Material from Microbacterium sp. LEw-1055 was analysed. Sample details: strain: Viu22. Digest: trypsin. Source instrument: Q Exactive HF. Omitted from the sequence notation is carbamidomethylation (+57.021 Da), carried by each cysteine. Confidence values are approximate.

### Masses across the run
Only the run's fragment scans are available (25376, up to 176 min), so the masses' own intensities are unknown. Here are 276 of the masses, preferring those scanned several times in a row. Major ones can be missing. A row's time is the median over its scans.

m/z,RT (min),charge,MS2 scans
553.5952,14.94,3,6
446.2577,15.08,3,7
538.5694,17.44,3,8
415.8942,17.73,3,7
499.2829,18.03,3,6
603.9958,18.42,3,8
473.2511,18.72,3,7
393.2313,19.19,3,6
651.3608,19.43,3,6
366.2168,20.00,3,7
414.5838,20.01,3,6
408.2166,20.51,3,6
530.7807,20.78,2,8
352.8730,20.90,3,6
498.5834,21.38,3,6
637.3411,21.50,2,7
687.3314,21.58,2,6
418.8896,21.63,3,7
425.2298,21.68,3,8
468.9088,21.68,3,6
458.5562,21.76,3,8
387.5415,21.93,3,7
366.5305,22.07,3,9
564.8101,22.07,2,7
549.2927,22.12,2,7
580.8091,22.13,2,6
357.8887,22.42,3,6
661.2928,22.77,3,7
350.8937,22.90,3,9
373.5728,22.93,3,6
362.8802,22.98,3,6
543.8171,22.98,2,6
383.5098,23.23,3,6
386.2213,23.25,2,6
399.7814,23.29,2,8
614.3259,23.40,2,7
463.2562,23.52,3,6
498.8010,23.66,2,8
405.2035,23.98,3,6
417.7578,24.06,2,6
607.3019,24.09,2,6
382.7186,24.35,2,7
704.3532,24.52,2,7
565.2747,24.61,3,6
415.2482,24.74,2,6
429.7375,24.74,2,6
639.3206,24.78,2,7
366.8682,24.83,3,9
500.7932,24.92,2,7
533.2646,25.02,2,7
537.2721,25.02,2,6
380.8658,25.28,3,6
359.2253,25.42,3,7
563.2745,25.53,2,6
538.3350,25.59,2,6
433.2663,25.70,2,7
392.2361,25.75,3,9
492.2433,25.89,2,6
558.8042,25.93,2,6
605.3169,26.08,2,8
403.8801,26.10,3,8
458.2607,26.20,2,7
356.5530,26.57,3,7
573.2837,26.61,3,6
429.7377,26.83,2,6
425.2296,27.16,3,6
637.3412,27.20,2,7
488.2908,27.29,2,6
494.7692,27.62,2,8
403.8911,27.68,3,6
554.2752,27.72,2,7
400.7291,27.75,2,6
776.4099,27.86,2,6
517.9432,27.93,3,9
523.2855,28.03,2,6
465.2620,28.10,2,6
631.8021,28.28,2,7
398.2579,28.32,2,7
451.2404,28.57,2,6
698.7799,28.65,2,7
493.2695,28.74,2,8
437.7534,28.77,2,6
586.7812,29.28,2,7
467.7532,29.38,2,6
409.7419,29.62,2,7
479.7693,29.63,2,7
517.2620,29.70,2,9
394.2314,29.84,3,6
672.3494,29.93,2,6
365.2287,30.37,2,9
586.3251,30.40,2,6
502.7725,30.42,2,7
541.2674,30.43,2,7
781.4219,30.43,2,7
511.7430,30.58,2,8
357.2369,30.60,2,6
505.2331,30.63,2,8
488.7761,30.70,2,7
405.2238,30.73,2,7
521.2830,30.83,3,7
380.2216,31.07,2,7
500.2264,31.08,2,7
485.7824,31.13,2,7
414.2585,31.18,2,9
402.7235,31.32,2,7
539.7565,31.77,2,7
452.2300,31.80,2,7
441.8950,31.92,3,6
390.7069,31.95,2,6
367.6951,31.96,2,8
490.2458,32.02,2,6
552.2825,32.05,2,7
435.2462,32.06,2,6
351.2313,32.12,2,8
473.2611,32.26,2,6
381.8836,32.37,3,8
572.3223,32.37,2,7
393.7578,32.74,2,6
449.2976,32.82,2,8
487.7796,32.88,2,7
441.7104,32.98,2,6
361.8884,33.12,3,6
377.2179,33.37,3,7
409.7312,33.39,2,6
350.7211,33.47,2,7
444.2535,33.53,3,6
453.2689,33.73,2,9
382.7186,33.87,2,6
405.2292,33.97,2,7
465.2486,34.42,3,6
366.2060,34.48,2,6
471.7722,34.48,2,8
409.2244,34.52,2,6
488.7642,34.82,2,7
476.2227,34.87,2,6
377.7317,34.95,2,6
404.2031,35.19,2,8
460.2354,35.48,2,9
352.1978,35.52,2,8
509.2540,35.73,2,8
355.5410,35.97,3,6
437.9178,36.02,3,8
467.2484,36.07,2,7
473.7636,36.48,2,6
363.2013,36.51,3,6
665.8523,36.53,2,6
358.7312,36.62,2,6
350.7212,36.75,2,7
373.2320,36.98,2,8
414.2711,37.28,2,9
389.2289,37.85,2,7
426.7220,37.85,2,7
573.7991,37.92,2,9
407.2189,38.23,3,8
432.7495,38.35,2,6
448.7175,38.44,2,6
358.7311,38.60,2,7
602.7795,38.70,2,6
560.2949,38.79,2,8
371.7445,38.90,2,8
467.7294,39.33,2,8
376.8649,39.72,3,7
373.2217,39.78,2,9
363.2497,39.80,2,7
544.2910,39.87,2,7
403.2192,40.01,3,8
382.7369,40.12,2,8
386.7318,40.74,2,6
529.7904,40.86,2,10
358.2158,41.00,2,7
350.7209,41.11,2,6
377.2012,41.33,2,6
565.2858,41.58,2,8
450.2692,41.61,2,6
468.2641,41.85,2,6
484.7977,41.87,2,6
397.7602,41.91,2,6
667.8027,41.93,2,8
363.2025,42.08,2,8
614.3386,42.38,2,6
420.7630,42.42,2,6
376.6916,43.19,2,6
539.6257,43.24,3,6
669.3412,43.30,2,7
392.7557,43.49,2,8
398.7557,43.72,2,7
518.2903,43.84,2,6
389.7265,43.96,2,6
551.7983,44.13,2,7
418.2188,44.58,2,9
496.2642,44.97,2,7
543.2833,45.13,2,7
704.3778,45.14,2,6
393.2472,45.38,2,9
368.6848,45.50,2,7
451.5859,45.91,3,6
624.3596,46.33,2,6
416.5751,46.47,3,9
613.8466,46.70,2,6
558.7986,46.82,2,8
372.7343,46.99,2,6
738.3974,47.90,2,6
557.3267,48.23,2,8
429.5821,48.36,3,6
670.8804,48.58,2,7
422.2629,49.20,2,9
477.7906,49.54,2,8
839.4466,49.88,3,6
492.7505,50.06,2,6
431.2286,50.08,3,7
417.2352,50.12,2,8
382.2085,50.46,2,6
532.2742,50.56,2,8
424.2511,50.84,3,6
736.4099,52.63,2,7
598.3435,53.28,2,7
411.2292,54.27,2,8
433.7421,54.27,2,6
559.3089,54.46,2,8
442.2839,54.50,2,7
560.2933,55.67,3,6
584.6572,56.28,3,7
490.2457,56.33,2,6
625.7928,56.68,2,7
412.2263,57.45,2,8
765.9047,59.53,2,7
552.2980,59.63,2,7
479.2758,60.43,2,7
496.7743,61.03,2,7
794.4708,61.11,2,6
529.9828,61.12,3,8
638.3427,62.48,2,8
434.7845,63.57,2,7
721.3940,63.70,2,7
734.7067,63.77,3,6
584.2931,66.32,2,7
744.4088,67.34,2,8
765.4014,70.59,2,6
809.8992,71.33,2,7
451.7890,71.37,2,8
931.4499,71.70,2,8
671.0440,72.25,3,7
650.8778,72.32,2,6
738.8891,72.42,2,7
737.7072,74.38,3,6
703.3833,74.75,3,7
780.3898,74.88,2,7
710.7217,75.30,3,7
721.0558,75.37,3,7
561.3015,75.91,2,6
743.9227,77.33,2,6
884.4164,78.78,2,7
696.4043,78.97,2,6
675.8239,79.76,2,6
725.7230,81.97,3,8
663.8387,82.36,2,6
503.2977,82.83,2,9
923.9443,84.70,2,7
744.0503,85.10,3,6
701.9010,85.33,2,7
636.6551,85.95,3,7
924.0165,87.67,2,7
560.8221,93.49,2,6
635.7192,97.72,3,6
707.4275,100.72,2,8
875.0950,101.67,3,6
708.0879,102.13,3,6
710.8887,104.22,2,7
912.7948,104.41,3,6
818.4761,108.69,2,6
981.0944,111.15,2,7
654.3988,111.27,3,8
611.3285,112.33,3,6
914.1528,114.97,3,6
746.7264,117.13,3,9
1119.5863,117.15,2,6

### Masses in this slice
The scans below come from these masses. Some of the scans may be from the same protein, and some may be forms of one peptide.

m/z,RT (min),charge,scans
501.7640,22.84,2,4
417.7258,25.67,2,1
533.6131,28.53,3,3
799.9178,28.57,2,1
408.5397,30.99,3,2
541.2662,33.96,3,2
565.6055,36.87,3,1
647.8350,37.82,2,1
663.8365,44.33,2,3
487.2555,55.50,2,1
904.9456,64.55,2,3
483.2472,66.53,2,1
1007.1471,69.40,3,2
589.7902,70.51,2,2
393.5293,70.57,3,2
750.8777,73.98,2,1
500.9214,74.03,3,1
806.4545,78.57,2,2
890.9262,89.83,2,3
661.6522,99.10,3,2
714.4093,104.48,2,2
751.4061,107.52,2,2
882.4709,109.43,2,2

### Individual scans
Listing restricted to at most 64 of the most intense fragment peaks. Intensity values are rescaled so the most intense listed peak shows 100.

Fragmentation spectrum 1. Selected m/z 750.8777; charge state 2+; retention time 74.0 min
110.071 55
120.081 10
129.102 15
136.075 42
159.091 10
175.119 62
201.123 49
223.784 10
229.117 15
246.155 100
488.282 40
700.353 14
Labelled peaks: 246.155 y(2); 175.119 y(1); 201.123 a(2); 488.282 y(4); 229.117 b(2); 700.353 y(6)
Likeliest peptide: DLADMVRPDLEAR
Estimated probability: 0.90

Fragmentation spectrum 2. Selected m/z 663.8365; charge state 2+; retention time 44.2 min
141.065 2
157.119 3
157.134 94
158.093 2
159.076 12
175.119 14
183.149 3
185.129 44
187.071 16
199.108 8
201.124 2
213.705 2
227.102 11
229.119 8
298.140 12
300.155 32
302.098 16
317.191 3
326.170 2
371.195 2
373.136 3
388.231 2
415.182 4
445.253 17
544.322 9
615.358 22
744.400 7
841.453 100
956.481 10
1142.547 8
Labelled peaks: 841.453 y(9); 157.134 a(2); 185.129 b(2); 300.155 b(3); 615.358 y(7); 445.253 y(5); 187.071 DA internal; 302.098 DAD internal; 175.119 y(1); 159.076 DA-28 internal; 298.140 PEA internal; 227.102 PE internal; 956.481 y(10); 544.322 y(6); 1142.547 y(12); 229.119 LD internal; 199.108 PE-28 internal; 744.400 y(8); 415.182 LDAD internal; 317.191 y(3); 201.124 LD-28 internal; 388.231 y(4); 371.195 b(4); 158.093 y(1)-17
Likeliest peptide: ALDADPEAVGAAAR
Estimated probability: 0.99

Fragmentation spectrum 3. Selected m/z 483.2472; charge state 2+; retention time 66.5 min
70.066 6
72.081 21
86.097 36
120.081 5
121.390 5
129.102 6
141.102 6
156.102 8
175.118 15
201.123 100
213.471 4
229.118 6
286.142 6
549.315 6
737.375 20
Labelled peaks: 201.123 a(2); 86.097 imm(L/I); 72.081 imm(V); 737.375 y(6); 175.118 y(1); 549.315 y(4); 229.118 b(2); 286.142 b(3); 120.081 imm(F)
Likeliest peptide: DIGMVFQR
Estimated probability: 0.98

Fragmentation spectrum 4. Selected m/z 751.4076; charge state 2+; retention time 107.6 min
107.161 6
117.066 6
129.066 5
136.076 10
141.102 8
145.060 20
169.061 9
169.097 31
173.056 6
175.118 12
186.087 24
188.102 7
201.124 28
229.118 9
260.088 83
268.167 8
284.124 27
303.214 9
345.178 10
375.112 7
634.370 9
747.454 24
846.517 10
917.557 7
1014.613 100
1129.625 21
Labelled peaks: 1014.613 y(9); 260.088 b(3); 169.097 PA internal; 201.124 DI-28 internal; 284.124 DPA internal; 747.454 y(6); 1129.625 y(10); 145.060 b(2); 175.118 y(1); 846.517 y(7); 229.118 DI internal; 634.370 y(5); 268.167 PAV internal; 141.102 PA-28 internal; 917.557 y(8); 117.066 a(2); 173.056 GD internal
Likeliest peptide: SGDIDPAVLFQLAR
Estimated probability: 0.85
Next best: SGDLDPAVLFQLAR - 0.15
Mass alone cannot separate the I and L versions.
From: Acetate kinase (ackA, A0A147F8I0, Microbacterium testaceum)

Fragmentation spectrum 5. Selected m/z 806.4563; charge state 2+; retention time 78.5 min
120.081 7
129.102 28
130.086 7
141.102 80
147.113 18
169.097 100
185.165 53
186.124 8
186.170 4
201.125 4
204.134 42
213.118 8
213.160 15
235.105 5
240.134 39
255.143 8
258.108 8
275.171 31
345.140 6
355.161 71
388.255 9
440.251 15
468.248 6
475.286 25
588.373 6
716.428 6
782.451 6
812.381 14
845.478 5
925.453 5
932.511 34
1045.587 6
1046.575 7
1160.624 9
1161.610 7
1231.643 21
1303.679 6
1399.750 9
Labelled peaks: 169.097 PA internal; 141.102 PA-28 internal; 355.161 PAAD internal; 185.165 a(2); 204.134 y(2); 240.134 PAA internal; 932.511 y(9); 275.171 y(3); 129.102 y(1)-18; 475.286 y(5); 1231.643 y(12); 147.113 y(1); 213.160 b(2); 1160.624 y(11); 388.255 y(4); 1399.750 y(14); 258.108 EQ internal; 186.124 y(2)-18; 130.086 y(1)-17; 588.373 y(6); 468.248 PAADL internal; 716.428 y(7); 1045.587 y(10); 345.140 SEQ internal; 845.478 y(8); 201.125 LS internal; 186.170 a(2) isotope
Likeliest peptide: VIPAADLSEQISLAGK
Estimated probability: 0.90

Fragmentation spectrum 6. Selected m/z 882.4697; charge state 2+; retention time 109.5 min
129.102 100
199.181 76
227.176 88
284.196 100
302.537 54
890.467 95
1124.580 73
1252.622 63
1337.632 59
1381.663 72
Labelled peaks: 284.196 b(3); 890.467 y(8); 227.176 b(2); 199.181 a(2); 1124.580 y(10); 1381.663 y(13); 1252.622 y(12)
Likeliest peptide: LLGVEGASFPELFAASR
Estimated probability: 0.90

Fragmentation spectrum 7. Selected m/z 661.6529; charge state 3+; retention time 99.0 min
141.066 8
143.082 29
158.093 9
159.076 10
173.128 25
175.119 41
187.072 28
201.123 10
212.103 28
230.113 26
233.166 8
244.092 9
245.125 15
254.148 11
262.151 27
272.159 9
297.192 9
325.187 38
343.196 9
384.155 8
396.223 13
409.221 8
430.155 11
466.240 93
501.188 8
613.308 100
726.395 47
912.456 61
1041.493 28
Labelled peaks: 613.308 y(5); 466.240 y(4); 912.456 y(8); 726.395 y(6); 175.119 y(1); 325.187 b(4)-18; 143.082 b(2); 212.103 b(3)-18; 1041.493 y(9); 187.072 DA internal; 262.151 y(2); 230.113 b(3); 173.128 SL-28 internal; 245.125 y(2)-17; 396.223 b(5)-18; 254.148 ASL-18 internal; 159.076 AS internal; 201.123 SL internal; 272.159 ASL internal; 158.093 y(1)-17; 343.196 b(4); 244.092 AGD internal; 409.221 y(3); 141.066 AS-18 internal
Likeliest peptide: AASLAAGDADVEGELFGFSR
Estimated probability: 0.99

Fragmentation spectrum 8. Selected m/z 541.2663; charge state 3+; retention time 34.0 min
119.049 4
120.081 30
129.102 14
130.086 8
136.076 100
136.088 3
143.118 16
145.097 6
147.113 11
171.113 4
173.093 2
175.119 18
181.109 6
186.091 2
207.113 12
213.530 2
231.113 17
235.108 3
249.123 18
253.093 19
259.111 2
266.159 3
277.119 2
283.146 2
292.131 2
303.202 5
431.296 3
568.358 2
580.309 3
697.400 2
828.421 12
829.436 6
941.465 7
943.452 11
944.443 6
Labelled peaks: 136.076 imm(Y); 120.081 imm(F); 249.123 a(2); 143.118 GL-28 internal; 129.102 y(1)-18; 207.113 YA-28 internal; 147.113 y(1); 130.086 y(1)-17; 941.465 y(8); 303.202 y(3); 171.113 GL internal; 235.108 YA internal; 266.159 HK internal; 431.296 y(4); 277.119 b(2); 568.358 y(5); 259.111 b(2)-18; 292.131 YAG internal; 697.400 y(6)
Likeliest peptide: EFYAGLDEEHKGVK
Estimated probability: 0.99

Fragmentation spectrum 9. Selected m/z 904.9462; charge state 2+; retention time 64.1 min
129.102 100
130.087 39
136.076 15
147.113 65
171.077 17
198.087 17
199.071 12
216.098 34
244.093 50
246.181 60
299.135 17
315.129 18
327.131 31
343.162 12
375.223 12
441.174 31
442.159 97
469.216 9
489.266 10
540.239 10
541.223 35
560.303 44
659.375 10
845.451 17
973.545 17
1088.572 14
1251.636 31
Labelled peaks: 129.102 y(1)-18; 442.159 b(5)-17; 147.113 y(1); 246.181 y(2); 244.093 NE internal; 560.303 y(5); 130.087 y(1)-17; 541.223 b(6)-17; 216.098 b(2); 1251.636 y(10); 327.131 b(4)-17; 441.174 b(5)-18; 315.129 ANE internal; 198.087 b(2)-18; 973.545 y(8); 845.451 y(7); 136.076 imm(Y); 1088.572 y(9); 343.162 NEV internal; 199.071 b(2)-17; 375.223 y(3); 489.266 y(4); 659.375 y(6); 540.239 b(6)-18
Likeliest peptide: QSGADVYDKWVANEVK
Estimated probability: 0.99
From: Alpha-glucoside ABC transporter substrate-binding protein (aglE, A0A4Y3QSK2, Microbacterium testaceum)

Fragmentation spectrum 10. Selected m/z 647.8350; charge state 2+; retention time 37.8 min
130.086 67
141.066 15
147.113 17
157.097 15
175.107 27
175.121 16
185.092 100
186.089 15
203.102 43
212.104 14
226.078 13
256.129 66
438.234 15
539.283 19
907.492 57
Labelled peaks: 185.092 b(2)-18; 130.086 y(1)-17; 256.129 b(3)-18; 907.492 y(9); 203.102 b(2); 175.107 a(2); 539.283 y(5); 147.113 y(1); 438.234 y(4); 186.089 AN internal; 212.104 NP internal
Likeliest peptide: TTANPTGLTAGYK
Estimated probability: 0.90

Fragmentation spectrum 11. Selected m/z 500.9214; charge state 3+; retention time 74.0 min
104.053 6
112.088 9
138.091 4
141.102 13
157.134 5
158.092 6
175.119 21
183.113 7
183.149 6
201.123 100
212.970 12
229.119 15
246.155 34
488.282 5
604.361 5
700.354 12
The same neutral mass as scan 1, in a different charge state and at about the same time. Recurring here: scan 1's b(2), y(1), y(2), y(4) and y(6).
Labelled peaks: 201.123 a(2); 246.155 y(2); 175.119 y(1); 229.119 b(2); 700.354 y(6); 112.088 imm(R-17); 158.092 y(1)-17; 104.053 imm(M); 488.282 y(4)
Likeliest peptide: DLADMVRPDLEAR
Estimated probability: 0.90

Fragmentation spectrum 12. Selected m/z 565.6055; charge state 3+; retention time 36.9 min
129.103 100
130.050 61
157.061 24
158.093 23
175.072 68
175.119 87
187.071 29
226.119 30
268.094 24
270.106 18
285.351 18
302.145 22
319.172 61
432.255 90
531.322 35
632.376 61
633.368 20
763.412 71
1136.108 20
Labelled peaks: 432.255 y(4); 175.119 y(1); 763.412 y(7); 175.072 a(2); 632.376 y(6); 319.172 y(3); 531.322 y(5); 187.071 EG internal; 158.093 y(1)-17; 302.145 y(3)-17
Likeliest peptide: DSTEGEANKMTVISGR
Estimated probability: 0.90

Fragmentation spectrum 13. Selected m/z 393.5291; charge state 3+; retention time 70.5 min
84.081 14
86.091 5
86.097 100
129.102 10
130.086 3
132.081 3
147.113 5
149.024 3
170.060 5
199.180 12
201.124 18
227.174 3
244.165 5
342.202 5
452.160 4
Labelled peaks: 86.097 imm(L/I); 84.081 imm(K-17); 129.102 y(1)-18; 147.113 y(1); 244.165 y(2); 130.086 y(1)-17
Likeliest peptide: KLYDDDQGPK
Estimated probability: 0.60
From: DNA primase (dnaG, A0A2T7WFN7, Microbacterium testaceum), if the peptide is right

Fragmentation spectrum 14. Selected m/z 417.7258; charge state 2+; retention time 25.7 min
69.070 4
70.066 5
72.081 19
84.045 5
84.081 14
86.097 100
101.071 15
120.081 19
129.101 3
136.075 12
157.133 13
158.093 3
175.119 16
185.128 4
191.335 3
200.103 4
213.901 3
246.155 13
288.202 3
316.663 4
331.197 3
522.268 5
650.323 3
Labelled peaks: 86.097 imm(L/I); 120.081 imm(F); 175.119 y(1); 101.071 imm(Q); 246.155 y(2); 157.133 a(2); 84.045 imm(E-18); 522.268 y(4); 185.128 b(2); 200.103 AQ internal; 316.663 y(5)-18^2+; 650.323 y(5); 158.093 y(1)-17
Likeliest peptide: IAQFEAR
Estimated probability: 0.95
From: 3-isopropylmalate dehydratase small subunit (leuD, A0ACD4B1Q0, Microbacterium maritypicum)

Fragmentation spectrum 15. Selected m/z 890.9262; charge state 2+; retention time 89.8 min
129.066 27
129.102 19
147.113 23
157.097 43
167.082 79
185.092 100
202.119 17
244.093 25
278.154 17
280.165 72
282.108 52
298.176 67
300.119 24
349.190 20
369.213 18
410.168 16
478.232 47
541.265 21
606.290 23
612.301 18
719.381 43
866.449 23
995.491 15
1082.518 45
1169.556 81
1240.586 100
Labelled peaks: 185.092 PS internal; 1240.586 y(11); 1169.556 y(10); 167.082 PS-18 internal; 280.165 PSL-18 internal; 298.176 PSL internal; 282.108 DPS-18 internal; 478.232 y(4); 1082.518 y(9); 157.097 PS-28 internal; 719.381 y(6); 129.066 b(2); 244.093 b(3); 300.119 DPS internal; 606.290 y(5); 866.449 y(7); 147.113 y(1); 541.265 b(6); 349.190 y(3); 129.102 y(1)-18; 369.213 PSLA internal; 612.301 b(7); 278.154 y(2); 410.168 b(5)-18; 995.491 y(8)
Likeliest peptide: GADPSLASSEFLQEAMK
Estimated probability: 0.99
From: Alpha-glucoside ABC transporter substrate-binding protein (aglE, A0A4Y3QSK2, Microbacterium testaceum)

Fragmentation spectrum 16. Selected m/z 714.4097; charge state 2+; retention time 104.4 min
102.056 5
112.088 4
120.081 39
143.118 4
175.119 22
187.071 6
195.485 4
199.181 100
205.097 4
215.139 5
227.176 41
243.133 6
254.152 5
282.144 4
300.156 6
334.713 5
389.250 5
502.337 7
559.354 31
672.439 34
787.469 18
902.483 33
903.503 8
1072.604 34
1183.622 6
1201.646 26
Labelled peaks: 199.181 a(2); 227.176 b(2); 1072.604 y(10); 672.439 y(6); 902.483 y(8); 559.354 y(5); 1201.646 y(11); 175.119 y(1); 787.469 y(7); 502.337 y(4); 300.156 LEG internal; 243.133 LE internal; 1183.622 y(11)-18; 187.071 EG internal; 389.250 y(3); 215.139 LT internal; 102.056 imm(E); 112.088 imm(R-17); 282.144 LEG-18 internal
Likeliest peptide: LLEGLDDIGLTLR
Estimated probability: 0.99
From: 3-isopropylmalate dehydratase small subunit (leuD, A0ACD4B1Q0, Microbacterium maritypicum)

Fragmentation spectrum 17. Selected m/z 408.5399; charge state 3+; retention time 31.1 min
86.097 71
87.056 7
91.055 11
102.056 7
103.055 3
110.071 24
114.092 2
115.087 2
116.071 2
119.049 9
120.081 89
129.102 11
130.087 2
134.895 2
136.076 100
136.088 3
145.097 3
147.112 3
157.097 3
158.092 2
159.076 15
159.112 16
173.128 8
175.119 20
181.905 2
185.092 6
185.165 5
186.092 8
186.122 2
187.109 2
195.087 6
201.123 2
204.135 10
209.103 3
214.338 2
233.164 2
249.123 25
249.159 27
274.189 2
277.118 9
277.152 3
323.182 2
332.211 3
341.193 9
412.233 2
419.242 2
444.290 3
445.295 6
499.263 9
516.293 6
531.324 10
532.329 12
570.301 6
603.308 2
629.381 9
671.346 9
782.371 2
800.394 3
Labelled peaks: 136.076 imm(Y); 120.081 imm(F); 86.097 imm(L/I); 249.159 a(2); 249.123 FE-28 internal; 110.071 imm(H); 159.076 AS internal; 129.102 y(1)-18; 204.135 y(2); 671.346 y(7); 341.193 y(3); 499.263 y(5); 277.118 FE internal; 102.056 imm(E); 195.087 HG internal; 570.301 y(6); 147.112 y(1); 209.103 AH internal; 800.394 y(8); 277.152 b(2); 782.371 y(8)-18; 323.182 y(3)-18; 130.087 y(1)-17; 187.109 y(2)-17; 412.233 y(4); 186.122 y(2)-18
Likeliest peptide: YIFETASAHGK
Estimated probability: 0.99

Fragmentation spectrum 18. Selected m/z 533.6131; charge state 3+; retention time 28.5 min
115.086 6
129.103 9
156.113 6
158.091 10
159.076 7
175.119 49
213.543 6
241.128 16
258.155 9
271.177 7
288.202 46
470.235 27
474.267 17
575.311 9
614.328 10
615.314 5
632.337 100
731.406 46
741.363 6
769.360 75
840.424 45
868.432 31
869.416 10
Labelled peaks: 632.337 y(6); 769.360 b(8); 175.119 y(1); 288.202 y(2); 731.406 y(7); 868.432 b(9); 470.235 b(4); 474.267 y(4); 241.128 b(2)-17; 158.091 y(1)-17; 614.328 y(6)-18; 575.311 y(5); 258.155 b(2); 271.177 y(2)-17; 159.076 GT internal; 741.363 a(8); 615.314 y(6)-17
Likeliest peptide: TRPDGQGGVVGTGELR
Estimated probability: 0.99

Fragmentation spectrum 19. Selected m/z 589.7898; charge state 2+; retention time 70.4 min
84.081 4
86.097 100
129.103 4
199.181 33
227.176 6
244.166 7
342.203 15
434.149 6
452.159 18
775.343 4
Labelled peaks: 86.097 imm(L/I); 244.166 y(2); 84.081 imm(K-17); 129.103 y(1)-18
Likeliest peptide: KLYDDDQGPK
Estimated probability: 0.60
From: DNA primase (dnaG, A0A2T7WFN7, Microbacterium testaceum), if the peptide is right

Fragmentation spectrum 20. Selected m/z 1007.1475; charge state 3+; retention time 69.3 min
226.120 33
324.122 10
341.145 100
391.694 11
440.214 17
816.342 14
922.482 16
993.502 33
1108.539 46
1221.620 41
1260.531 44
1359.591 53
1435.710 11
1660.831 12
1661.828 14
Labelled peaks: 341.145 PQD internal; 1359.591 b(12); 1108.539 y(10); 1260.531 b(11); 1221.620 y(11); 226.120 PQ internal; 993.502 y(9); 440.214 VPQD internal; 922.482 y(8); 816.342 b(7); 1661.828 y(15) isotope; 1660.831 y(15); 1435.710 y(13)
Likeliest peptide: YNGMNHVESVEVPQDVLDAGYAEQARK
Estimated probability: 0.90

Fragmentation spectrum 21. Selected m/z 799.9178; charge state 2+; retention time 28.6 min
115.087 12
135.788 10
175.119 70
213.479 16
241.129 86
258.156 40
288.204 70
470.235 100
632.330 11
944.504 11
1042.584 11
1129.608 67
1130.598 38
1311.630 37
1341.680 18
The same neutral mass as scan 18, at another charge and at about the same time. Shared peaks include scan 18's b(2), b(4), y(1), y(2) and y(6).
Labelled peaks: 470.235 b(4); 241.129 b(2)-17; 175.119 y(1); 288.204 y(2); 1129.608 y(12); 258.156 b(2); 1311.630 b(14); 1341.680 y(14); 944.504 y(10); 632.330 y(6)
Likeliest peptide: TRPDGQGGVVGTGELR
Estimated probability: 0.90

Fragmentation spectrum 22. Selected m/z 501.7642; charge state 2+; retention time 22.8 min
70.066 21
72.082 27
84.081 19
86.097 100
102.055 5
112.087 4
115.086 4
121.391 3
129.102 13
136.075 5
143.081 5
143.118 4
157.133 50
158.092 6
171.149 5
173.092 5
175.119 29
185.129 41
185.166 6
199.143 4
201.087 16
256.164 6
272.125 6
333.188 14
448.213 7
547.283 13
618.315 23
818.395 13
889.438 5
Labelled peaks: 86.097 imm(L/I); 157.133 a(2); 185.129 b(2); 175.119 y(1); 72.082 imm(V); 618.315 y(6); 201.087 AE internal; 333.188 y(3); 818.395 y(8); 547.283 y(5); 448.213 y(4); 272.125 AAE internal; 158.092 y(1)-17; 256.164 b(3); 889.438 y(9); 173.092 AE-28 internal; 143.081 AA internal; 102.055 imm(E); 115.086 AA-28 internal; 112.087 imm(R-17)
Likeliest peptide: LAAEAVDSAR
Estimated probability: 0.99

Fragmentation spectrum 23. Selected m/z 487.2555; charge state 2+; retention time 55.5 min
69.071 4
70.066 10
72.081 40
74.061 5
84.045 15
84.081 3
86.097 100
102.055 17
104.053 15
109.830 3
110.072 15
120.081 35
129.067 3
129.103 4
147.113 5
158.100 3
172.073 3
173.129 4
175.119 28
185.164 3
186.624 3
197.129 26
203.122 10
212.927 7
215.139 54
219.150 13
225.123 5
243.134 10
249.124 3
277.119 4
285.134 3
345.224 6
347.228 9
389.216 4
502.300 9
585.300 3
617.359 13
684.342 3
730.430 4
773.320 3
Labelled peaks: -
Likeliest peptide: no reliable match

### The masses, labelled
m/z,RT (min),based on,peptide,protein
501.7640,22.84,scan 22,LAAEAVDSAR,-
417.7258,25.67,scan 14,IAQFEAR,leuD
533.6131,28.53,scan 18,TRPDGQGGVVGTGELR,-
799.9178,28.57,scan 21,TRPDGQGGVVGTGELR,-
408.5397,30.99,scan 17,YIFETASAHGK,-
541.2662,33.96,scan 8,EFYAGLDEEHKGVK,-
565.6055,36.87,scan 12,DSTEGEANKMTVISGR,-
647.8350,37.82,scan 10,TTANPTGLTAGYK,-
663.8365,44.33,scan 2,ALDADPEAVGAAAR,-
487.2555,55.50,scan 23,unassigned,-
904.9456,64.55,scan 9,QSGADVYDKWVANEVK,aglE
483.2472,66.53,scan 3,DIGMVFQR,-
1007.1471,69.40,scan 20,YNGMNHVESVEVPQDVLDAGYAEQARK,-
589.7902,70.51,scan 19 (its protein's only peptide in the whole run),KLYDDDQGPK (uncertain),"dnaG, if the peptide is right (rests on one peptide)"
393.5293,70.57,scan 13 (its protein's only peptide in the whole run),KLYDDDQGPK (uncertain),"dnaG, if the peptide is right (rests on one peptide)"
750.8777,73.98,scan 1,DLADMVRPDLEAR,-
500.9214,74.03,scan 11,DLADMVRPDLEAR,-
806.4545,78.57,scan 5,VIPAADLSEQISLAGK,-
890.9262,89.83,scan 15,GADPSLASSEFLQEAMK,aglE
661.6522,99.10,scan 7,AASLAAGDADVEGELFGFSR,-
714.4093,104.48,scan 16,LLEGLDDIGLTLR,leuD
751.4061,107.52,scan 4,SGDIDPAVLFQLAR,ackA
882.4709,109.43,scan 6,LLGVEGASFPELFAASR,-

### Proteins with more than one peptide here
- Scans 9 and 15: 2 peptides of Alpha-glucoside ABC transporter substrate-binding protein (aglE, A0A4Y3QSK2, Microbacterium testaceum). These scans cover residues 218-233 and 374-390 of its 442 residues.
- Scans 14 and 16: 2 peptides of 3-isopropylmalate dehydratase small subunit (leuD, A0ACD4B1Q0, Microbacterium maritypicum). These scans cover residues 163-175 and 180-186 of its 198 residues.